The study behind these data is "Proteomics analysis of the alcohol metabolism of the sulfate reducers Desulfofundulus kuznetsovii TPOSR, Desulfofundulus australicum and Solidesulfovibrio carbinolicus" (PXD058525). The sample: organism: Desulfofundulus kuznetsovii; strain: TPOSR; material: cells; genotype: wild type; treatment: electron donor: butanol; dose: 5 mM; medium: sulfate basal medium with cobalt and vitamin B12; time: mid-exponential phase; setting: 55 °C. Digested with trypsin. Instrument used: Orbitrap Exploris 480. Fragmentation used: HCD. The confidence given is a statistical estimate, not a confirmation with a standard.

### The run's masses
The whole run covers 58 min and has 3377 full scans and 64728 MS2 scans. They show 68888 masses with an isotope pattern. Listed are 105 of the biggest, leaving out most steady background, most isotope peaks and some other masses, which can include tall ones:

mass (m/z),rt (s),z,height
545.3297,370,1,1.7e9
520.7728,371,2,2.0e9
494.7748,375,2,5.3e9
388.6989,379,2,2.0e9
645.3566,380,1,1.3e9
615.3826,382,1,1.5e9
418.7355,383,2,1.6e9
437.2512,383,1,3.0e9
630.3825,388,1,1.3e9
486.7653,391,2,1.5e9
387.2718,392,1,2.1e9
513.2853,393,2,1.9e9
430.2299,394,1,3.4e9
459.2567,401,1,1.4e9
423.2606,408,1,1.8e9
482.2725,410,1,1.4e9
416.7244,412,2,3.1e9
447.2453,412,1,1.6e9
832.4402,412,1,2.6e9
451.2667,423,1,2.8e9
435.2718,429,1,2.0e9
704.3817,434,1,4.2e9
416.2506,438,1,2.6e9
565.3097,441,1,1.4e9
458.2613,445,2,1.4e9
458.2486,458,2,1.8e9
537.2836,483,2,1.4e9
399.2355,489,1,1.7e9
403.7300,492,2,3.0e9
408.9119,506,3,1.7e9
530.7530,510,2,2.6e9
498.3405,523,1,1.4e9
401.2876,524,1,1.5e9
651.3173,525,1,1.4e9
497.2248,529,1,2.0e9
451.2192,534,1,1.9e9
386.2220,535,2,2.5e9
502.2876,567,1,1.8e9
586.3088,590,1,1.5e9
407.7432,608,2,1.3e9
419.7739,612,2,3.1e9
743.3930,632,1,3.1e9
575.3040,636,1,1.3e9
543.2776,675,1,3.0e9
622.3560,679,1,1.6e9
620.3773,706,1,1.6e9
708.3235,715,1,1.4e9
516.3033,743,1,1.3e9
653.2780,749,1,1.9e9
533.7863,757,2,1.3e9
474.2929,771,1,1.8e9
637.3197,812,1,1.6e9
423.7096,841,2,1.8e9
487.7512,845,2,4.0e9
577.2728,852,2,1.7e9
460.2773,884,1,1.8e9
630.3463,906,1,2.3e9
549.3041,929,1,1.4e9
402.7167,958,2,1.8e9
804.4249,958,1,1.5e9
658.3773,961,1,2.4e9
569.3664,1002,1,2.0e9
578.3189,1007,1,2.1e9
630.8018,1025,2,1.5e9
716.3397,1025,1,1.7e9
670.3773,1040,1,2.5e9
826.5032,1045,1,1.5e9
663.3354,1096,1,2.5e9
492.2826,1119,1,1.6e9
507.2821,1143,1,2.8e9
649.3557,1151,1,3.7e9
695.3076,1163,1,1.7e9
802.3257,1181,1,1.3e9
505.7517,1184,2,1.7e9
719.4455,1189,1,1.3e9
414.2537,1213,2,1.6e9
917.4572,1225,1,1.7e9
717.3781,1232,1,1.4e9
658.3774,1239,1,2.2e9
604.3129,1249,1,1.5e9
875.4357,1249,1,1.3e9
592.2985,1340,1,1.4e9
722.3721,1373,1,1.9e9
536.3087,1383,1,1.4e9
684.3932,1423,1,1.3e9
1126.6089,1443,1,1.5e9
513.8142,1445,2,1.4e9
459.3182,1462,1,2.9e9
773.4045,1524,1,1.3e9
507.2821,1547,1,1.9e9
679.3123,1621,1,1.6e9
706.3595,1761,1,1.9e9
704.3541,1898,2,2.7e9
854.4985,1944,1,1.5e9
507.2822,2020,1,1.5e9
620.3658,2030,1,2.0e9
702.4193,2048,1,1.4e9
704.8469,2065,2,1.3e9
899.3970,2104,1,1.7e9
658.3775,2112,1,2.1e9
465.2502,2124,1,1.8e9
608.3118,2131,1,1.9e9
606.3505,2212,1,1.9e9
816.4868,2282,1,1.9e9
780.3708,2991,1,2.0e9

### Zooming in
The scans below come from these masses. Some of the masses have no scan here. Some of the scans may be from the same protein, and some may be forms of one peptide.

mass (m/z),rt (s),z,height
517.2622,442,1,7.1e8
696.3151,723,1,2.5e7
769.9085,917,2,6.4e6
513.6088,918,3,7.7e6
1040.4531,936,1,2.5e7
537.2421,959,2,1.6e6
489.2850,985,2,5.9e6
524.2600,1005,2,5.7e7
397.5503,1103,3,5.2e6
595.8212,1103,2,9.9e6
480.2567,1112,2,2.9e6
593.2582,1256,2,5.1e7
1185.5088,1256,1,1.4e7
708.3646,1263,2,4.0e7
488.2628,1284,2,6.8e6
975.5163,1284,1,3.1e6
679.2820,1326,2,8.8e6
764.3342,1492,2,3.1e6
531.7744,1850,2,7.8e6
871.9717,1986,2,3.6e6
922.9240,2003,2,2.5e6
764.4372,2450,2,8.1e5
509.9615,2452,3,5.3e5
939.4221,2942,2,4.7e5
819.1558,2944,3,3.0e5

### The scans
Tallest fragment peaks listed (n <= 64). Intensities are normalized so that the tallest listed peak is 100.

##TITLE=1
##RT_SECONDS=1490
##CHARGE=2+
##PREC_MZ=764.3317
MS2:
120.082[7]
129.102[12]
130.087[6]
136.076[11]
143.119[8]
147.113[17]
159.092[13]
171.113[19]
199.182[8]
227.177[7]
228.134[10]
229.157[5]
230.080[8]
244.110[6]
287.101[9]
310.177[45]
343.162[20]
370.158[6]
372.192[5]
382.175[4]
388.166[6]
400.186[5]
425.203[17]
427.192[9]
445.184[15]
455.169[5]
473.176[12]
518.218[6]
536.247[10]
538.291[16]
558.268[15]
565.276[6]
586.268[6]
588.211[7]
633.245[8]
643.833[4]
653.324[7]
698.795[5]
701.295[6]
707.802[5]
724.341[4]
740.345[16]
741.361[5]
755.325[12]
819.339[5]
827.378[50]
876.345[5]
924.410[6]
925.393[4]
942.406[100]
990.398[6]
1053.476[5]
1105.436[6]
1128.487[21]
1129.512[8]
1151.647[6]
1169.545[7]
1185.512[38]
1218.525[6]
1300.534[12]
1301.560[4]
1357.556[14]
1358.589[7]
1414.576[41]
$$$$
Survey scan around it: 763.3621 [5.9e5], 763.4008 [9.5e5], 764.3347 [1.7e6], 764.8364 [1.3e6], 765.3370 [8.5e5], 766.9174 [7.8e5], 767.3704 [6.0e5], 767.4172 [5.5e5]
Shortlist: {"IGGDGWDSSDLDYK": "99%"}
Peak annotations: [(147.113, "y1"), (310.177, "y2"), (425.203, "y3"), (538.291, "y4"), (653.324, "y5"), (740.345, "y6"), (827.378, "y7"), (942.406, "y8"), (1128.487, "y9"), (1185.512, "y10"), (1300.534, "y11"), (1357.556, "y12"), (1414.576, "y13"), (707.802, "y13++"), (171.113, "b2"), (228.134, "b3"), (343.162, "b4"), (400.186, "b5"), (586.268, "b6"), (701.295, "b7"), (990.398, "b10"), (129.102, "y1-H2O"), (130.087, "y1-NH3"), (924.410, "y8-H2O"), (925.393, "y8-NH3"), (698.795, "y13-H2O++"), (382.175, "b5-H2O"), (143.119, "a2"), (372.192, "a5"), (558.268, "a6"), (755.325, "prec-H2O++"), (230.080, "internal-GGD"), (244.110, "internal-GW"), (287.101, "internal-GGDG"), (136.076, "immonium Y"), (159.092, "immonium W")]

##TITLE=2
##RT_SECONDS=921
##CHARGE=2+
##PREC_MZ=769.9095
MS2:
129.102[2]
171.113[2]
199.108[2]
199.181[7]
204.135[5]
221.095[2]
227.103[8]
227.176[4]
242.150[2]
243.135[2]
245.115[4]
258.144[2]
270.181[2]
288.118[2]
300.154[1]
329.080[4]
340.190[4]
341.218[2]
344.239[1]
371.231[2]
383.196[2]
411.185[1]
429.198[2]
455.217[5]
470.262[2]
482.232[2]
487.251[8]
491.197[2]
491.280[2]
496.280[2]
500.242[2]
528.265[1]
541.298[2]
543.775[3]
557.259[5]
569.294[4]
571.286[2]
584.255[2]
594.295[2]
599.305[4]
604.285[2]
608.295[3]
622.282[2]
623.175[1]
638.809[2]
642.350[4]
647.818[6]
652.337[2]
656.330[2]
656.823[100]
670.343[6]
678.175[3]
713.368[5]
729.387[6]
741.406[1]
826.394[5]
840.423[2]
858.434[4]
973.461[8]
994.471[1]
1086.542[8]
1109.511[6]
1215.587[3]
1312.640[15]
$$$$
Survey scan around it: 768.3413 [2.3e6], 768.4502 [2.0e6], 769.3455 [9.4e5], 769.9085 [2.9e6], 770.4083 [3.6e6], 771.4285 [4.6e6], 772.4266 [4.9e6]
Shortlist: {"LLPELDEGGKPADGK": "99%"}
Peak annotations: [(204.135, "y2"), (487.251, "y5"), (729.387, "y8"), (858.434, "y9"), (973.461, "y10"), (1086.542, "y11"), (543.775, "y11++"), (1215.587, "y12"), (608.295, "y12++"), (1312.640, "y13"), (656.823, "y13++"), (713.368, "y14++"), (227.176, "b2"), (129.102, "y1-H2O"), (840.423, "y9-H2O"), (647.818, "y13-H2O++"), (199.181, "a2"), (199.108, "internal-PE-CO"), (227.103, "internal-PE"), (243.135, "internal-EL"), (340.190, "internal-LPE"), (455.217, "internal-PELD"), (584.255, "internal-PELDE")]

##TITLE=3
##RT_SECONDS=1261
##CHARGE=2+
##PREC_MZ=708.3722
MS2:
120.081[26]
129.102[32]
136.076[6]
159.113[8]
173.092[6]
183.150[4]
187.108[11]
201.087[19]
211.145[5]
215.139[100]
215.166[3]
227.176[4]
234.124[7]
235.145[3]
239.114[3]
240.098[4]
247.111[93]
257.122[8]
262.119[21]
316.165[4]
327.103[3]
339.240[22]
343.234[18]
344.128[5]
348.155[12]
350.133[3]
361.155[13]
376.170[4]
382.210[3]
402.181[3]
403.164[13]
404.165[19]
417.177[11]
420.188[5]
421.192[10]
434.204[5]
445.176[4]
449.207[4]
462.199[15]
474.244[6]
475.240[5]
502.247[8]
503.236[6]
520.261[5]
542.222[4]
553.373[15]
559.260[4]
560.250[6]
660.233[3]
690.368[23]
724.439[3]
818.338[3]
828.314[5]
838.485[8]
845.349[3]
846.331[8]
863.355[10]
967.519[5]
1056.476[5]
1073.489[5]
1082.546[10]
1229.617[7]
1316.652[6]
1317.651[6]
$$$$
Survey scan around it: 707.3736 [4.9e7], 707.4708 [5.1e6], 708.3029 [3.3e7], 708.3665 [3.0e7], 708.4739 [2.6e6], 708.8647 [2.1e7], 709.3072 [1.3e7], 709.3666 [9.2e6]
Shortlist: {"VSFDENGNPIKPV": "90%"}
Peak annotations: [(215.139, "y2"), (343.234, "y3"), (553.373, "y5"), (724.439, "y7"), (838.485, "y8"), (967.519, "y9"), (1082.546, "y10"), (1229.617, "y11"), (1316.652, "y12"), (187.108, "b2"), (449.207, "b4"), (863.355, "b8"), (1073.489, "b10"), (316.165, "b3-H2O"), (845.349, "b8-H2O"), (846.331, "b8-NH3"), (1056.476, "b10-NH3"), (159.113, "a2"), (339.240, "internal-PIK"), (350.133, "internal-SFD"), (382.210, "internal-GNPI"), (120.081, "immonium F"), (1317.651, "y12 isotope")]

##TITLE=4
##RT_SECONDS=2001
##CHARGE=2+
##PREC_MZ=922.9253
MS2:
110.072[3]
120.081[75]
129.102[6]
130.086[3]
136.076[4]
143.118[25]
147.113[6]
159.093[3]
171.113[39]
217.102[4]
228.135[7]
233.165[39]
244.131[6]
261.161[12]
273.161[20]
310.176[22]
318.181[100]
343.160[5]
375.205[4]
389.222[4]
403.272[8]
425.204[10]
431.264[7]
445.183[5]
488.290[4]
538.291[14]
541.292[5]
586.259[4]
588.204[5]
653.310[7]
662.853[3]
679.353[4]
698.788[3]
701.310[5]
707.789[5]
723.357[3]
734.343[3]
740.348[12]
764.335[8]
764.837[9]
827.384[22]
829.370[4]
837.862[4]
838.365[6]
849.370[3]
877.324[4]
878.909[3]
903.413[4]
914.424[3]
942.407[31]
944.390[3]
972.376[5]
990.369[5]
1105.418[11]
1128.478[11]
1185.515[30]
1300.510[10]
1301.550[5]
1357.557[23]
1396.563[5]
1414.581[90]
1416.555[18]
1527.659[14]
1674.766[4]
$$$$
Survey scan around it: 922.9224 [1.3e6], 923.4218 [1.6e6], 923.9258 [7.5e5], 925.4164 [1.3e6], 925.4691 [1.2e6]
Against scan 1, the neutral mass is about 317.19 Da heavier. Recurring here: that scan's y6, y7, y8, y9, y10, y12, y13 and y13++. Moved by the same mass: that scan's b2 to 488.290 (b5 here).
Shortlist: {"AVFIGGDGWDSSDLDYK": "99%"}
Peak annotations: [(147.113, "y1"), (310.176, "y2"), (425.204, "y3"), (538.291, "y4"), (653.310, "y5"), (740.348, "y6"), (827.384, "y7"), (942.407, "y8"), (1128.478, "y9"), (1185.515, "y10"), (1357.557, "y12"), (1414.581, "y13"), (707.789, "y13++"), (1527.659, "y14"), (764.335, "y14++"), (837.862, "y15++"), (171.113, "b2"), (318.181, "b3"), (431.264, "b4"), (488.290, "b5"), (129.102, "y1-H2O"), (130.086, "y1-NH3"), (1396.563, "y13-H2O"), (698.788, "y13-H2O++"), (143.118, "a2"), (403.272, "a4"), (228.135, "internal-IGG"), (233.165, "internal-FI-CO"), (261.161, "internal-FI"), (343.160, "internal-IGGD"), (375.205, "internal-FIGG"), (120.081, "immonium F"), (136.076, "immonium Y"), (159.093, "immonium W"), (764.837, "y14++ isotope"), (838.365, "y15++ isotope")]

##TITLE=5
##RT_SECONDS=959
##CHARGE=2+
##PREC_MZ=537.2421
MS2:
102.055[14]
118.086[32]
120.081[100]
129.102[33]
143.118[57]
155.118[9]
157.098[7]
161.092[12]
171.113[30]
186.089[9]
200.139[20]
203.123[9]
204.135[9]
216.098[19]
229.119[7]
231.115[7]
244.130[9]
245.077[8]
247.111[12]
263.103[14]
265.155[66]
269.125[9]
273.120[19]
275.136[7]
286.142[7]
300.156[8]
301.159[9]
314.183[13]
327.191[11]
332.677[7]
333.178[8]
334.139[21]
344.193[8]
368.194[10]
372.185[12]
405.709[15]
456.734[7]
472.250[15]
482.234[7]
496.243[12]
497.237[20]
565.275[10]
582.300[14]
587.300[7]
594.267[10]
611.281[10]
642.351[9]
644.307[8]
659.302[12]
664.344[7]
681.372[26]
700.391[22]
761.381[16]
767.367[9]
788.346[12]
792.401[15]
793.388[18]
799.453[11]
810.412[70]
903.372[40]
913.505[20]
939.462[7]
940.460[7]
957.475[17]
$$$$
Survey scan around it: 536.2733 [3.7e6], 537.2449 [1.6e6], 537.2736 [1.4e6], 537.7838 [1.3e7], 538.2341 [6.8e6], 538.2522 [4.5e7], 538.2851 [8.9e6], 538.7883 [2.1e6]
Shortlist: {"GLDEYYEGK": "90%"}
Peak annotations: [(204.135, "y2"), (333.178, "y3"), (496.243, "y4"), (659.302, "y5"), (788.346, "y6"), (903.372, "y7"), (171.113, "b2"), (286.142, "b3"), (129.102, "y1-H2O"), (143.118, "a2"), (102.055, "immonium E")]

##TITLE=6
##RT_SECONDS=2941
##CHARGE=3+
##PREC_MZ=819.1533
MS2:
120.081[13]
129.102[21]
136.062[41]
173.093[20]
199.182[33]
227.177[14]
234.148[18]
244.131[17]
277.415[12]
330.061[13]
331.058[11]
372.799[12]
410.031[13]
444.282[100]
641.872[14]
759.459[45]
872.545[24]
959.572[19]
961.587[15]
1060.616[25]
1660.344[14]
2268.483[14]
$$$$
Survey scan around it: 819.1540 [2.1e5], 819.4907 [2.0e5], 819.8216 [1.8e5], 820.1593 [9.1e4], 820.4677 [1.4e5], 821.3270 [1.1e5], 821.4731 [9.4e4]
Shortlist: {"LITQDGVKAIVGSLTSLTTIPISK": "90%"}
Peak annotations: [(234.148, "y2"), (444.282, "y4"), (759.459, "y7"), (872.545, "y8"), (959.572, "y9"), (1060.616, "y10"), (227.177, "b2"), (641.872, "b13++"), (129.102, "y1-H2O"), (199.182, "a2"), (244.131, "internal-VGS")]

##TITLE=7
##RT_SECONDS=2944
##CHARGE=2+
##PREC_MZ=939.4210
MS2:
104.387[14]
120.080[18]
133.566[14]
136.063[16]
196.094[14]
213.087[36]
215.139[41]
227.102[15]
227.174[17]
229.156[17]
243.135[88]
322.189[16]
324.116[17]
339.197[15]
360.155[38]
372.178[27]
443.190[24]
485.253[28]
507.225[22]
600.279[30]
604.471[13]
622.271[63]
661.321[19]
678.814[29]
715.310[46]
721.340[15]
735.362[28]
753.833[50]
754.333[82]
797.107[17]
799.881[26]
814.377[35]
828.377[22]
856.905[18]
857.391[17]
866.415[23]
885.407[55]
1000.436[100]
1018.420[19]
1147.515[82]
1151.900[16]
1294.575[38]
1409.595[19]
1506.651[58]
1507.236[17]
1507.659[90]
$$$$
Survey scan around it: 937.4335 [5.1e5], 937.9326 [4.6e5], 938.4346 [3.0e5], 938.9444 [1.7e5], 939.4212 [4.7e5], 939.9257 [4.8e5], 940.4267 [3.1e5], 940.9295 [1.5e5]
Shortlist: {"LEEPDFFDAVDDYFR": "99%"}
Peak annotations: [(322.189, "y2"), (485.253, "y3"), (600.279, "y4"), (715.310, "y5"), (814.377, "y6"), (885.407, "y7"), (1000.436, "y8"), (1147.515, "y9"), (1294.575, "y10"), (1409.595, "y11"), (1506.651, "y12"), (753.833, "y12++"), (243.135, "b2"), (372.178, "b3"), (215.139, "a2"), (213.087, "internal-PD"), (227.102, "internal-EP"), (360.155, "internal-PDF"), (507.225, "internal-PDFF"), (120.080, "immonium F"), (754.333, "y12++ isotope"), (1507.659, "y12 isotope")]

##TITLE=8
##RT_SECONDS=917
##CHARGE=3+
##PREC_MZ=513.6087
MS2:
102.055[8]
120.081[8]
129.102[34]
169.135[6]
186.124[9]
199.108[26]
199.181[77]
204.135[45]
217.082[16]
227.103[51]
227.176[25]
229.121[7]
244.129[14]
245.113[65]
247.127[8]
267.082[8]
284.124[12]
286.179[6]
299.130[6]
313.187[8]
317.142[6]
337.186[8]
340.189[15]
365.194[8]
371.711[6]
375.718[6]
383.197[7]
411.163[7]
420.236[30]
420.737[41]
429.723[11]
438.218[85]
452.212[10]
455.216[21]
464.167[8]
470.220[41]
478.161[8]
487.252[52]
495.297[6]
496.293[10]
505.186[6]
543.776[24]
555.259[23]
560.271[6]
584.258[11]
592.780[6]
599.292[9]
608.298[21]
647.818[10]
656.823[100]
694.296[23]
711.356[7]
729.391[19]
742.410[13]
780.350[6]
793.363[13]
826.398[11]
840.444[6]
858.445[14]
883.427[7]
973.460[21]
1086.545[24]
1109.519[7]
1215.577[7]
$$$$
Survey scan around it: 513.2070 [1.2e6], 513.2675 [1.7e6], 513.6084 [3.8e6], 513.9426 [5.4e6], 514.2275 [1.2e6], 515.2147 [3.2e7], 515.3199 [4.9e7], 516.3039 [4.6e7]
Same neutral mass as scan 2, at another charge and at about the same time. Recurring here: that scan's y5, y8, y10, y11, y11++, y12, y12++ and y13++.
Shortlist: {"LLPELDEGGKPADGK": "99%"}
Peak annotations: [(204.135, "y2"), (487.252, "y5"), (244.129, "y5++"), (729.391, "y8"), (429.723, "y9++"), (973.460, "y10"), (1086.545, "y11"), (543.776, "y11++"), (1215.577, "y12"), (608.298, "y12++"), (656.823, "y13++"), (438.218, "y13+++"), (227.176, "b2"), (129.102, "y1-H2O"), (186.124, "y2-H2O"), (599.292, "y12-H2O++"), (647.818, "y13-H2O++"), (199.181, "a2"), (199.108, "internal-PE-CO"), (227.103, "internal-PE"), (229.121, "internal-LD"), (284.124, "internal-PAD"), (340.189, "internal-LPE"), (455.216, "internal-PELD"), (584.258, "internal-PELDE"), (102.055, "immonium E")]

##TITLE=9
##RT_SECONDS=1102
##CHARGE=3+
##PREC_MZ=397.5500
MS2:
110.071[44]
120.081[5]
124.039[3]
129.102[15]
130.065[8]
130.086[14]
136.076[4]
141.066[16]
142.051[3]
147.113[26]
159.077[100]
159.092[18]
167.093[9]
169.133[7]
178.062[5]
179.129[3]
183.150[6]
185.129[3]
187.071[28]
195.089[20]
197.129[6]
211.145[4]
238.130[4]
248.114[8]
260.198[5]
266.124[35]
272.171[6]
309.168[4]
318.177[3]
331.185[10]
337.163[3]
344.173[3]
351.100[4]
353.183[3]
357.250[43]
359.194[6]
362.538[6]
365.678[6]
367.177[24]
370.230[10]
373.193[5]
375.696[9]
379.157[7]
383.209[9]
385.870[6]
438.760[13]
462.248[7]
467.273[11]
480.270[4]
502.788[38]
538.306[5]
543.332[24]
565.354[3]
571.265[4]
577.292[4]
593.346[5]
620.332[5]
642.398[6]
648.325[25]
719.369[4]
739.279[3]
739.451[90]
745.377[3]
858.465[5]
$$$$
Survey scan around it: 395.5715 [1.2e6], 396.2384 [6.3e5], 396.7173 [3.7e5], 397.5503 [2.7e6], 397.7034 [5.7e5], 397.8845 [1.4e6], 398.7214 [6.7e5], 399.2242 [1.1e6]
Shortlist: {"DAAGHPVWPIK": "99%"}
Peak annotations: [(147.113, "y1"), (260.198, "y2"), (357.250, "y3"), (179.129, "y3++"), (543.332, "y4"), (272.171, "y4++"), (642.398, "y5"), (739.451, "y6"), (370.230, "y6++"), (438.760, "y7++"), (467.273, "y8++"), (502.788, "y9++"), (538.306, "y10++"), (187.071, "b2"), (129.102, "y1-H2O"), (130.086, "y1-NH3"), (159.077, "a2"), (167.093, "internal-GH-CO"), (169.133, "internal-PV-CO"), (183.150, "internal-PI-CO"), (195.089, "internal-GH"), (197.129, "internal-PV"), (211.145, "internal-PI"), (266.124, "internal-AGH"), (337.163, "internal-AAGH"), (383.209, "internal-PVW"), (593.346, "internal-PVWPI"), (110.071, "immonium H"), (159.092, "immonium W")]

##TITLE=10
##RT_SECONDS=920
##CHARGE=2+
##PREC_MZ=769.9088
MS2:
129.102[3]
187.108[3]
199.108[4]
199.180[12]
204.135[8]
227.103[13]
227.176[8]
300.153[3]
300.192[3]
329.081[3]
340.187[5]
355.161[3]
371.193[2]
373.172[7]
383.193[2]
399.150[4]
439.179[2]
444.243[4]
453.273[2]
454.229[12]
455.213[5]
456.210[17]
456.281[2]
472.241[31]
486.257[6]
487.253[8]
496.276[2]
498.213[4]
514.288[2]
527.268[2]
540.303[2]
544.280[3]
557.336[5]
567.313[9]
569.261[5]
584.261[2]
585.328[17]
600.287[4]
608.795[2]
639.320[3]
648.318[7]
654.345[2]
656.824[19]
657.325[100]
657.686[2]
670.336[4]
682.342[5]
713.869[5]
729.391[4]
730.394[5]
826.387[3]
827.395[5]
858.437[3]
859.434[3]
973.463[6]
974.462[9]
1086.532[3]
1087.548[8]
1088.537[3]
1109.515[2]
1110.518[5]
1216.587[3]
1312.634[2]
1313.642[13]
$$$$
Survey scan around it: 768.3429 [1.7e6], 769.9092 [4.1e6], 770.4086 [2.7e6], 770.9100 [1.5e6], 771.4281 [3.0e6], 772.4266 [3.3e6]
Same neutral mass as scan 8, in a different charge state and at about the same time. Recurring here: that scan's b2, y2, y5, y8, y10 and y13++.
Shortlist: {"LLPELDEGGKPADGK": "99%"}
Peak annotations: [(204.135, "y2"), (487.253, "y5"), (729.391, "y8"), (858.437, "y9"), (973.463, "y10"), (1312.634, "y13"), (656.824, "y13++"), (227.176, "b2"), (453.273, "b4"), (129.102, "y1-H2O"), (187.108, "y2-NH3"), (373.172, "y4-NH3"), (648.318, "y13-NH3++"), (199.180, "a2"), (340.187, "internal-LPE"), (455.213, "internal-PELD"), (584.261, "internal-PELDE")]

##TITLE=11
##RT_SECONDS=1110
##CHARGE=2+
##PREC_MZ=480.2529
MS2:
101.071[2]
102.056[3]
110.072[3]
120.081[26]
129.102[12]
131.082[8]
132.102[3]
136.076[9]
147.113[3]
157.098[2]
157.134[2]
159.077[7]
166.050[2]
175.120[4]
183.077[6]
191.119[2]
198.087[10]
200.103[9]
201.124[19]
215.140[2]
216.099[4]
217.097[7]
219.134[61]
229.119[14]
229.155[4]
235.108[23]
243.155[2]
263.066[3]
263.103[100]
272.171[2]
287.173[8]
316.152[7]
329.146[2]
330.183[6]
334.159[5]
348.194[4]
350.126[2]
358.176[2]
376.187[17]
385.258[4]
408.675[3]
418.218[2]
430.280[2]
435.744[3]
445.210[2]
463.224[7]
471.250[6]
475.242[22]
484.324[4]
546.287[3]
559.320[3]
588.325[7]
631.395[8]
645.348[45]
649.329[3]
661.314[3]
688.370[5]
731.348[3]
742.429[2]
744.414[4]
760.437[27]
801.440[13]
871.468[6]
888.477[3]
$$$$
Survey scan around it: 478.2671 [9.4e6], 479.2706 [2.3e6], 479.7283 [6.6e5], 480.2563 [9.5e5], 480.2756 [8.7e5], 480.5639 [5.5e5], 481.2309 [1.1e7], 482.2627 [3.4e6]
Shortlist: {"ASGVGIGWGR": "90%"}
Peak annotations: [(175.120, "y1"), (418.218, "y3"), (475.242, "y4"), (588.325, "y5"), (645.348, "y6"), (744.414, "y7"), (801.440, "y8"), (888.477, "y9"), (159.077, "b2"), (216.099, "b3"), (198.087, "b3-H2O"), (131.082, "a2"), (471.250, "prec-H2O++")]

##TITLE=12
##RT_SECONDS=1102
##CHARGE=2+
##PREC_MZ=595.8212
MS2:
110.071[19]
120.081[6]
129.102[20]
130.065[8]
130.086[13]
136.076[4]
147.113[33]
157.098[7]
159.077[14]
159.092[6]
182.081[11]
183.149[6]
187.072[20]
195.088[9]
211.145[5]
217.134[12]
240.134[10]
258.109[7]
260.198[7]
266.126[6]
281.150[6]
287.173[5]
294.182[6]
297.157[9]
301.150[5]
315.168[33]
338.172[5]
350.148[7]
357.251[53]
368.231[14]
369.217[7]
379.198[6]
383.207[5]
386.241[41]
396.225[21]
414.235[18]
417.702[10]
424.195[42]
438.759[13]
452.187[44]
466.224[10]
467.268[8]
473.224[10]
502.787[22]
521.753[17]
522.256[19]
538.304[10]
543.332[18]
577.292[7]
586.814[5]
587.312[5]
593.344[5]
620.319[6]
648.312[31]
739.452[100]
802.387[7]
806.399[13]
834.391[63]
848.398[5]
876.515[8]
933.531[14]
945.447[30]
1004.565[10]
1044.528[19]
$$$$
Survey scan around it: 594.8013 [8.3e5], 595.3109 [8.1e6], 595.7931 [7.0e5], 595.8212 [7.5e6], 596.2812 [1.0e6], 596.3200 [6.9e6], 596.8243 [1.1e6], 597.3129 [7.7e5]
Same neutral mass as scan 9, at another charge and at about the same time. Recurring here: that scan's y2, y3, y4, y6, y7++, y8++, y9++ and y10++.
Shortlist: {"DAAGHPVWPIK": "99%"}
Peak annotations: [(147.113, "y1"), (260.198, "y2"), (357.251, "y3"), (543.332, "y4"), (739.452, "y6"), (876.515, "y7"), (438.759, "y7++"), (933.531, "y8"), (467.268, "y8++"), (1004.565, "y9"), (502.787, "y9++"), (538.304, "y10++"), (187.072, "b2"), (258.109, "b3"), (452.187, "b5"), (648.312, "b7"), (834.391, "b8"), (417.702, "b8++"), (466.224, "b9++"), (1044.528, "b10"), (129.102, "y1-H2O"), (130.086, "y1-NH3"), (159.077, "a2"), (424.195, "a5"), (620.319, "a7"), (806.399, "a8"), (586.814, "prec-H2O++"), (587.312, "prec-NH3++"), (183.149, "internal-PI-CO"), (195.088, "internal-GH"), (211.145, "internal-PI"), (266.126, "internal-AGH"), (383.207, "internal-PVW"), (593.344, "internal-PVWPI"), (110.071, "immonium H"), (159.092, "immonium W")]

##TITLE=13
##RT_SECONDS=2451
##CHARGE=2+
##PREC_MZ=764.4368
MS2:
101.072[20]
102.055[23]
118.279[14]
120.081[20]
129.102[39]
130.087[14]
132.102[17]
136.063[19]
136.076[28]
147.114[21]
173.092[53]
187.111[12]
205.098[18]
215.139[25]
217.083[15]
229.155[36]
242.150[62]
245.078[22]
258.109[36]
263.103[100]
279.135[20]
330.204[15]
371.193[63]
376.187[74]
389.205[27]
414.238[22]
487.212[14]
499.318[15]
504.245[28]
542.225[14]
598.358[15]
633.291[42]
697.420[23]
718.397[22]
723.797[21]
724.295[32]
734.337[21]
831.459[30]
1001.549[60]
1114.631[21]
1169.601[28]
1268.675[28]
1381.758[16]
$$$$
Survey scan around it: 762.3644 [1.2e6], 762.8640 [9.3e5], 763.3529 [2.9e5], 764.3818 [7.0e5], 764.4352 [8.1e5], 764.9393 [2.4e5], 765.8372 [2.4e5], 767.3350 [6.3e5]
Shortlist: {"KGDLIAVLEDDVIK": "99%"}
Peak annotations: [(147.114, "y1"), (831.459, "y7"), (1001.549, "y9"), (1114.631, "y10"), (414.238, "b4"), (598.358, "b6"), (697.420, "b7"), (1169.601, "b11"), (1268.675, "b12"), (1381.758, "b13"), (129.102, "y1-H2O"), (130.087, "y1-NH3"), (102.055, "immonium E")]

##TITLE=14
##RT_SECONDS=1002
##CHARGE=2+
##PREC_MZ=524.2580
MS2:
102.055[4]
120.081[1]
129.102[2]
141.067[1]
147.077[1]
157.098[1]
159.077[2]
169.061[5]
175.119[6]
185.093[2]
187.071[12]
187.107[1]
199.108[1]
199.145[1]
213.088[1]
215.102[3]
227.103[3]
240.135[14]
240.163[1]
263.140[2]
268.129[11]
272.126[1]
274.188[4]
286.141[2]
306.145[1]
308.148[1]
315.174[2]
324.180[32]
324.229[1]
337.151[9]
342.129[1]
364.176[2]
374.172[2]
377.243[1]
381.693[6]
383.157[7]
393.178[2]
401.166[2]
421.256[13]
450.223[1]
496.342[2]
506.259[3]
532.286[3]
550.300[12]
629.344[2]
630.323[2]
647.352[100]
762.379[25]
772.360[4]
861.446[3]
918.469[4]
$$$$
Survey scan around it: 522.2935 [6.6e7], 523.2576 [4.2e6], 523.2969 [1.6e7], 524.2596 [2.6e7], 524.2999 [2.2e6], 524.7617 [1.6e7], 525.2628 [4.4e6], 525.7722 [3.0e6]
Shortlist: {"EGVDPEFVR": "99%"}
Peak annotations: [(175.119, "y1"), (274.188, "y2"), (421.256, "y3"), (550.300, "y4"), (647.352, "y5"), (324.180, "y5++"), (762.379, "y6"), (381.693, "y6++"), (861.446, "y7"), (918.469, "y8"), (187.071, "b2"), (286.141, "b3"), (401.166, "b4"), (532.286, "y4-H2O"), (629.344, "y5-H2O"), (630.323, "y5-NH3"), (315.174, "y5-H2O++"), (169.061, "b2-H2O"), (268.129, "b3-H2O"), (383.157, "b4-H2O"), (102.055, "a1"), (159.077, "a2"), (129.102, "internal-GV-CO"), (157.098, "internal-GV"), (185.093, "internal-DP-CO"), (187.107, "internal-VD-CO"), (199.108, "internal-PE-CO"), (213.088, "internal-DP"), (215.102, "internal-VD"), (227.103, "internal-PE"), (272.126, "internal-GVD"), (342.129, "internal-DPE"), (374.172, "internal-PEF"), (120.081, "immonium F")]

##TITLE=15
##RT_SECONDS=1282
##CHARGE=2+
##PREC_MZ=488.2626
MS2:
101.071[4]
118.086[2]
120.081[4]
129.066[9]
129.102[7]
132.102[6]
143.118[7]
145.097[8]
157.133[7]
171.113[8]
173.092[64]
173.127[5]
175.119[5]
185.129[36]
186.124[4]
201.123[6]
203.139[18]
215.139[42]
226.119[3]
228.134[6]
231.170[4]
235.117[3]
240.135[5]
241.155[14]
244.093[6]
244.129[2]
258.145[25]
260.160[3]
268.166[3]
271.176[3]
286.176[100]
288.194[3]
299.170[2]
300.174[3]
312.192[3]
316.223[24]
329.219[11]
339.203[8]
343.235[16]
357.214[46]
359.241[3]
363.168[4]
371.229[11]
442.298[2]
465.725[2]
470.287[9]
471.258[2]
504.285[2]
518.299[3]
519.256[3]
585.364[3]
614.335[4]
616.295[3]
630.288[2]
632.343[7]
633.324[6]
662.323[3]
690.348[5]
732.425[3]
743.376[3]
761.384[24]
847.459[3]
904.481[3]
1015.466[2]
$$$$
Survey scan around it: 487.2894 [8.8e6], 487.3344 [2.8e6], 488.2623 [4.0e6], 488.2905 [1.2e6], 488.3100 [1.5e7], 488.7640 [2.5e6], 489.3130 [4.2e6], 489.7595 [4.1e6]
Shortlist: {"AGDFKIEPV": "99%"}
Peak annotations: [(118.086, "y1"), (215.139, "y2"), (585.364, "y5"), (732.425, "y6"), (847.459, "y7"), (904.481, "y8"), (129.066, "b2"), (244.093, "b3"), (519.256, "b5"), (632.343, "b6"), (761.384, "b7"), (614.335, "b6-H2O"), (743.376, "b7-H2O"), (101.071, "a2"), (120.081, "immonium F")]

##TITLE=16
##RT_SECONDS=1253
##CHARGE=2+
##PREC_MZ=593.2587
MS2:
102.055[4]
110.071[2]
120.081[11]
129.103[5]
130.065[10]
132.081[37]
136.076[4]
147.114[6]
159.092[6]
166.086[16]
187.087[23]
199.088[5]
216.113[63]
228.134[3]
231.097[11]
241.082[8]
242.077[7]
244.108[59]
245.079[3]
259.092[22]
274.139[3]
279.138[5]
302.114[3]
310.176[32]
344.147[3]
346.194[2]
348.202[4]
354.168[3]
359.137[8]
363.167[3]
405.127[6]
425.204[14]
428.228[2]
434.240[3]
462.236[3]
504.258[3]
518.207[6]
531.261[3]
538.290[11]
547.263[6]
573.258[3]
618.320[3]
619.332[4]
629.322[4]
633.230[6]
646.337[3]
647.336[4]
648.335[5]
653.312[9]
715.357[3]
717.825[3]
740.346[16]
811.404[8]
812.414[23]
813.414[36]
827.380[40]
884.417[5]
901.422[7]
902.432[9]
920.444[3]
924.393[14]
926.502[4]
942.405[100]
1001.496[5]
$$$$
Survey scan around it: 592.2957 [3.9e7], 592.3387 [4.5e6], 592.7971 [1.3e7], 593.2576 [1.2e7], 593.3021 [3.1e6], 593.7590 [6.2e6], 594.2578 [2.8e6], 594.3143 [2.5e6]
Compared with scan 1, this peptide measures about 342.15 Da lighter. Shared peaks include scan 1's y1, y2, y3, y4, y5, y6, y7 and y8.
Shortlist: {"GWDSSDLDYK": "99%"}
Peak annotations: [(147.114, "y1"), (310.176, "y2"), (425.204, "y3"), (538.290, "y4"), (653.312, "y5"), (740.346, "y6"), (827.380, "y7"), (942.405, "y8"), (244.108, "b2"), (359.137, "b3"), (129.103, "y1-H2O"), (924.393, "y8-H2O"), (216.113, "a2"), (302.114, "internal-WD"), (344.147, "internal-DLD"), (405.127, "internal-DSSD"), (136.076, "immonium Y"), (159.092, "immonium W")]

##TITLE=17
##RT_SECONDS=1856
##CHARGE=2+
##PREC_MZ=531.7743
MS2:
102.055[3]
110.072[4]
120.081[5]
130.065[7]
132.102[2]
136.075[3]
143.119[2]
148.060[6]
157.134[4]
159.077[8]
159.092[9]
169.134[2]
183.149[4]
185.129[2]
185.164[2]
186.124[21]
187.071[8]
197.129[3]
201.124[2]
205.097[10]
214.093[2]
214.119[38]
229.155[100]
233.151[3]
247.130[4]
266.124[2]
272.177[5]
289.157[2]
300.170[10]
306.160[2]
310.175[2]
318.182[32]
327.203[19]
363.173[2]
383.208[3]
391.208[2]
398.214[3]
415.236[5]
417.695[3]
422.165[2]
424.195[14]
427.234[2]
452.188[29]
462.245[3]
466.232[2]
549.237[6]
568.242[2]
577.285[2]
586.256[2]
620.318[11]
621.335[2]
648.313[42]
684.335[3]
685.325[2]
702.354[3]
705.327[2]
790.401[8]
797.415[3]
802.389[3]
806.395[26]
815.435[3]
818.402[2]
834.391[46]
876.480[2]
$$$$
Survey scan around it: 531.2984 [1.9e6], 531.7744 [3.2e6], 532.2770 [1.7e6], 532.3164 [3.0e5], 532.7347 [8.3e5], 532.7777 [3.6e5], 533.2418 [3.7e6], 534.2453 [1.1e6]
Compared with scan 12, the neutral mass is about 128.09 Da lighter. Shared peaks include scan 12's b2, b5, b7, b8, b8++ and b9++. Shifted by that mass: that scan's y2 to 132.102 (y1 here), y3 to 229.155 (y2 here), y4 to 415.236 (y3 here), y9 to 876.480 (y8 here).
Shortlist: {"DAAGHPVWPI": "98%"}
Peak annotations: [(132.102, "y1"), (229.155, "y2"), (415.236, "y3"), (876.480, "y8"), (187.071, "b2"), (452.188, "b5"), (549.237, "b6"), (648.313, "b7"), (834.391, "b8"), (417.695, "b8++"), (466.232, "b9++"), (266.124, "b6-H2O++"), (159.077, "a2"), (424.195, "a5"), (620.318, "a7"), (806.395, "a8"), (169.134, "internal-PV-CO"), (197.129, "internal-PV"), (383.208, "internal-PVW"), (391.208, "internal-GHPV"), (110.072, "immonium H"), (159.092, "immonium W")]

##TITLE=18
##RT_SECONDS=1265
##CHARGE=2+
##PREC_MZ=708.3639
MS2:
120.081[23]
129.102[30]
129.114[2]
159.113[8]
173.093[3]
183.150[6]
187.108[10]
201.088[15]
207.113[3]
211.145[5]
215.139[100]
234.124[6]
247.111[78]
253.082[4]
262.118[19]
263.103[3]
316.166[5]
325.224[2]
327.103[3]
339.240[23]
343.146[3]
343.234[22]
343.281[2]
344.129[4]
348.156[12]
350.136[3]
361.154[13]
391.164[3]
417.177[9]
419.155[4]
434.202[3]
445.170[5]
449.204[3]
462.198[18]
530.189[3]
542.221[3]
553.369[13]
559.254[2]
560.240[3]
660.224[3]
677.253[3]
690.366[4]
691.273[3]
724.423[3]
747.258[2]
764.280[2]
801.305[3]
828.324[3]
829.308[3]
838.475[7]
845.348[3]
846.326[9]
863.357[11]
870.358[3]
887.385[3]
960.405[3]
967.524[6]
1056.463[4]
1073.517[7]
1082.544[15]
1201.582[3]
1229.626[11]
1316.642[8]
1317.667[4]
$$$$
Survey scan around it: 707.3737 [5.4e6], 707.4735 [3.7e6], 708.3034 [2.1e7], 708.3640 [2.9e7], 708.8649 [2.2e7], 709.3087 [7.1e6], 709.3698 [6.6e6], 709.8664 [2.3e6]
The same precursor as scan 3 and at about the same time. The peaks in common include scan 3's y3, y5, y7, y8, y9, y10, y11 and y12.
Shortlist: {"VSFDENGNPIKPV": "99%"}
Peak annotations: [(215.139, "y2"), (343.234, "y3"), (553.369, "y5"), (724.423, "y7"), (838.475, "y8"), (967.524, "y9"), (1082.544, "y10"), (1229.626, "y11"), (1316.642, "y12"), (187.108, "b2"), (449.204, "b4"), (863.357, "b8"), (960.405, "b9"), (1201.582, "b11"), (325.224, "y3-H2O"), (316.166, "b3-H2O"), (560.240, "b5-H2O"), (845.348, "b8-H2O"), (846.326, "b8-NH3"), (1056.463, "b10-NH3"), (159.113, "a2"), (183.150, "internal-PI-CO"), (211.145, "internal-PI"), (263.103, "internal-FD"), (339.240, "internal-PIK"), (350.136, "internal-SFD"), (120.081, "immonium F")]

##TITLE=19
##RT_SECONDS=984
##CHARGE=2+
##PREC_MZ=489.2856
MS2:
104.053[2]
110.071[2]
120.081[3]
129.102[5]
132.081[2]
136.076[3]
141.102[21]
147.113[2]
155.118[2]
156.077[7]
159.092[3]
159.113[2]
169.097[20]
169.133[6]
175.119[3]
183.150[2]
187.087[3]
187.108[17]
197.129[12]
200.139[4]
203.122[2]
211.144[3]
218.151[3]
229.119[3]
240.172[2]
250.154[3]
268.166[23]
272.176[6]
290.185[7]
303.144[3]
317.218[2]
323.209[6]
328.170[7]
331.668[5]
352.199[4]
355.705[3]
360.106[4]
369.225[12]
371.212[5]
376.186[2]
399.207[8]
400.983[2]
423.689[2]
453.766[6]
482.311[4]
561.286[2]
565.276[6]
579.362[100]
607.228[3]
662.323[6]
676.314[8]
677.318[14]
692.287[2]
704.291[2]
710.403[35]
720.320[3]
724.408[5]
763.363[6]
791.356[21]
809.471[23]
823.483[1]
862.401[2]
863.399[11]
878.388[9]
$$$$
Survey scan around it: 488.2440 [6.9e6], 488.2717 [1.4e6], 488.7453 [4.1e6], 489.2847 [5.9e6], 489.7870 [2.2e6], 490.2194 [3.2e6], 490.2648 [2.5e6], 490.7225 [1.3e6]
Shortlist: {"APVMPLPPR": "99%"}
Peak annotations: [(175.119, "y1"), (272.176, "y2"), (369.225, "y3"), (482.311, "y4"), (579.362, "y5"), (290.185, "y5++"), (710.403, "y6"), (355.705, "y6++"), (809.471, "y7"), (453.766, "y8++"), (169.097, "b2"), (268.166, "b3"), (399.207, "b4"), (352.199, "y3-NH3"), (250.154, "b3-H2O"), (141.102, "a2"), (240.172, "a3"), (371.212, "a4"), (169.133, "internal-PV-CO"), (183.150, "internal-PL-CO"), (197.129, "internal-PV"), (211.144, "internal-PL"), (328.170, "internal-PVM"), (104.053, "immonium M")]

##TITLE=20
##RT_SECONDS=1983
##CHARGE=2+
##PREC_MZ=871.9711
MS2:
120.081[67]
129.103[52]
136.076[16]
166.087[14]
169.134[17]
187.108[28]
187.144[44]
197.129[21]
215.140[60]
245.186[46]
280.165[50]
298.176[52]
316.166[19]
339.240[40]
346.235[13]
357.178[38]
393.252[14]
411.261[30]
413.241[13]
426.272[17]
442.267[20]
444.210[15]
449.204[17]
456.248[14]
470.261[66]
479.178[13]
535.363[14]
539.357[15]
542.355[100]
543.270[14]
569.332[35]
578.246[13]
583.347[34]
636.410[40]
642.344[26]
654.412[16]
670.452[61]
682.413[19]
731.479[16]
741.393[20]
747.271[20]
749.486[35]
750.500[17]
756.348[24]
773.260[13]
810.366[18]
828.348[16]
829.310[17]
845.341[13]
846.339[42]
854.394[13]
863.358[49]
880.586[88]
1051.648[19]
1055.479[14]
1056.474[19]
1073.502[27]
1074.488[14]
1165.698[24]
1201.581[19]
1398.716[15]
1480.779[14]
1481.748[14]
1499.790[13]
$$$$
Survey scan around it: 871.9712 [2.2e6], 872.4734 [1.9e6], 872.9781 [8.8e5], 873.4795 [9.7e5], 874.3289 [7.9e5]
Compared with scan 3, this peptide measures about 327.20 Da heavier. Shared peaks include that scan's b2, b4, b8 and b10. Shifted by that mass: that scan's y5 to 880.586 (y8 here), y7 to 1051.648 (y10 here), y8 to 1165.698 (y11 here).
Shortlist: {"VSFDENGNPIKPVTIL": "99%"}
Peak annotations: [(245.186, "y2"), (346.235, "y3"), (542.355, "y5"), (670.452, "y6"), (880.586, "y8"), (1051.648, "y10"), (1165.698, "y11"), (583.347, "y11++"), (187.108, "b2"), (449.204, "b4"), (578.246, "b5"), (863.358, "b8"), (1073.502, "b10"), (1201.581, "b11"), (316.166, "b3-H2O"), (845.341, "b8-H2O"), (846.339, "b8-NH3"), (1055.479, "b10-H2O"), (1056.474, "b10-NH3"), (1481.748, "b14-NH3"), (169.134, "internal-PV-CO"), (187.144, "internal-TI-CO"), (197.129, "internal-PV"), (215.140, "internal-TI"), (280.165, "internal-PVT-H2O"), (298.176, "internal-PVT"), (339.240, "internal-PIK"), (411.261, "internal-PVTI"), (426.272, "internal-KPVT"), (479.178, "internal-SFDE"), (535.363, "internal-PIKPV"), (636.410, "internal-PIKPVT"), (120.081, "immonium F")]

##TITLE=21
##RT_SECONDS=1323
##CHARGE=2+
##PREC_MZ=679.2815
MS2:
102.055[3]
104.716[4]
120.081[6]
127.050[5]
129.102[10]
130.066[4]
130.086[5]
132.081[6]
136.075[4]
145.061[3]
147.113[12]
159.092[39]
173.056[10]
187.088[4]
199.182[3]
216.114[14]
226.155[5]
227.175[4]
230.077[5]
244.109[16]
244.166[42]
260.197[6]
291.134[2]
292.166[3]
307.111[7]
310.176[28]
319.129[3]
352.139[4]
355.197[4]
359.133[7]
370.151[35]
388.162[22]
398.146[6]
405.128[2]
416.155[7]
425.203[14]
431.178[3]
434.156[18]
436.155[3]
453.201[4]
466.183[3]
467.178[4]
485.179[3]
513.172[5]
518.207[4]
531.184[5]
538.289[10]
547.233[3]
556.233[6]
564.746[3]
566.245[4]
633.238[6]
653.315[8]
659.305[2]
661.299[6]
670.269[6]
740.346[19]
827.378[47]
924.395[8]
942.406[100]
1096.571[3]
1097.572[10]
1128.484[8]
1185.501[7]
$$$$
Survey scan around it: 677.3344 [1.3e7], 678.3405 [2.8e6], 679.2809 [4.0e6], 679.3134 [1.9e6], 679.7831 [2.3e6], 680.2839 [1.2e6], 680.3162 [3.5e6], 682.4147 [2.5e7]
Relative to scan 1, this peptide measures about 170.10 Da lighter. Shared peaks include that scan's y3, y4, y5, y6, y7, y8, y9 and y10. Moved by the same mass: that scan's b4 to 173.056 (b2 here), b7 to 531.184 (b5 here).
Shortlist: {"GDGWDSSDLDYK": "99%"}
Peak annotations: [(147.113, "y1"), (310.176, "y2"), (425.203, "y3"), (538.289, "y4"), (653.315, "y5"), (740.346, "y6"), (827.378, "y7"), (942.406, "y8"), (1128.484, "y9"), (564.746, "y9++"), (1185.501, "y10"), (173.056, "b2"), (230.077, "b3"), (416.155, "b4"), (531.184, "b5"), (129.102, "y1-H2O"), (130.086, "y1-NH3"), (292.166, "y2-H2O"), (924.395, "y8-H2O"), (556.233, "y9-NH3++"), (398.146, "b4-H2O"), (513.172, "b5-H2O"), (145.061, "a2"), (388.162, "a4"), (216.114, "internal-GW-CO"), (244.109, "internal-GW"), (359.133, "internal-DGW"), (405.128, "internal-DSSD"), (431.178, "internal-SDLD"), (136.075, "immonium Y"), (159.092, "immonium W")]

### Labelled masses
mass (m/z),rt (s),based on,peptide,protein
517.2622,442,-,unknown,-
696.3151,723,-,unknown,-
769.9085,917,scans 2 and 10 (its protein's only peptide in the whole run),LLPELDEGGKPADGK,"Copper transport outer membrane protein, MctB (A0A1M6I6Y3) (rests on one peptide)"
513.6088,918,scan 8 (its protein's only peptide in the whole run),LLPELDEGGKPADGK,"Copper transport outer membrane protein, MctB (A0A1M6I6Y3) (rests on one peptide)"
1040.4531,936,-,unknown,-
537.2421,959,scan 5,GLDEYYEGK,LarA-like N-terminal domain-containing protein (A0A1M6F9H2)
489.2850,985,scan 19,APVMPLPPR,LarA-like N-terminal domain-containing protein (A0A1M6F9H2)
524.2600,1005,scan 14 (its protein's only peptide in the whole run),EGVDPEFVR,Phosphomethylpyrimidine synthase (A0A1M4WI17) (rests on one peptide)
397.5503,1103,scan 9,DAAGHPVWPIK,Uncharacterized protein (A0A1M4Z857)
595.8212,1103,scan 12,DAAGHPVWPIK,Uncharacterized protein (A0A1M4Z857)
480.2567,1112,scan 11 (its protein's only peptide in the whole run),ASGVGIGWGR,"Iron only hydrogenase large subunit, C-terminal domain (A0A1M6EN10) (rests on one peptide)"
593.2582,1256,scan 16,GWDSSDLDYK,"Amino acid/amide ABC transporter substrate-binding protein, HAAT family (A0A1M6DJ32)"
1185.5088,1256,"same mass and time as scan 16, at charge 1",GWDSSDLDYK,"Amino acid/amide ABC transporter substrate-binding protein, HAAT family (A0A1M6DJ32)"
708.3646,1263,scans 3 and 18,VSFDENGNPIKPV,"Amino acid/amide ABC transporter substrate-binding protein, HAAT family (A0A1M6DJ32)"
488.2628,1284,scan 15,AGDFKIEPV,"Amino acid/amide ABC transporter substrate-binding protein, HAAT family (A0A1M6DJ32)"
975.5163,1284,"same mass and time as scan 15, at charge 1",AGDFKIEPV,"Amino acid/amide ABC transporter substrate-binding protein, HAAT family (A0A1M6DJ32)"
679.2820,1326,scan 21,GDGWDSSDLDYK,"Amino acid/amide ABC transporter substrate-binding protein, HAAT family (A0A1M6DJ32)"
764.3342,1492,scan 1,IGGDGWDSSDLDYK,"Amino acid/amide ABC transporter substrate-binding protein, HAAT family (A0A1M6DJ32)"
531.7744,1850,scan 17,DAAGHPVWPI,Uncharacterized protein (A0A1M4Z857)
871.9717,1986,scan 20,VSFDENGNPIKPVTIL,"Amino acid/amide ABC transporter substrate-binding protein, HAAT family (A0A1M6DJ32)"
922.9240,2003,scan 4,AVFIGGDGWDSSDLDYK,"Amino acid/amide ABC transporter substrate-binding protein, HAAT family (A0A1M6DJ32)"
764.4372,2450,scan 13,KGDLIAVLEDDVIK,"RND family efflux transporter, MFP subunit (A0A1M6CPY6)"
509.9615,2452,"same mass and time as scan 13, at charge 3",KGDLIAVLEDDVIK,"RND family efflux transporter, MFP subunit (A0A1M6CPY6)"
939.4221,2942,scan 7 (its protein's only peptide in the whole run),LEEPDFFDAVDDYFR,"CRISPR-associated helicase, Cas3 family (A0A1M6FEN1) (rests on one peptide)"
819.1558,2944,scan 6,LITQDGVKAIVGSLTSLTTIPISK,"Amino acid/amide ABC transporter substrate-binding protein, HAAT family (A0A1M6DJ32)"

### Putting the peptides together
- Scans 1, 3, 4, 6, 15, 16, 18, 20 and 21: 8 peptides of Amino acid/amide ABC transporter substrate-binding protein, HAAT family (SAMN02745219_00937, A0A1M6DJ32, Desulfofundulus thermosubterraneus). These scans cover residues 74-82, 100-123, 260-276 and 358-373 of its 389 residues.
- Scans 5 and 19: 2 peptides of LarA-like N-terminal domain-containing protein (SAMN02745219_01411, A0A1M6F9H2, Desulfofundulus thermosubterraneus). These scans cover residues 4-12 and 139-147 of its 480 residues.
- Scans 9, 12 and 17: 2 peptides of Uncharacterized protein (SAMN02745218_01537, A0A1M4Z857, Desulfofundulus australicus). These scans cover residues 206-216 of its 224 residues.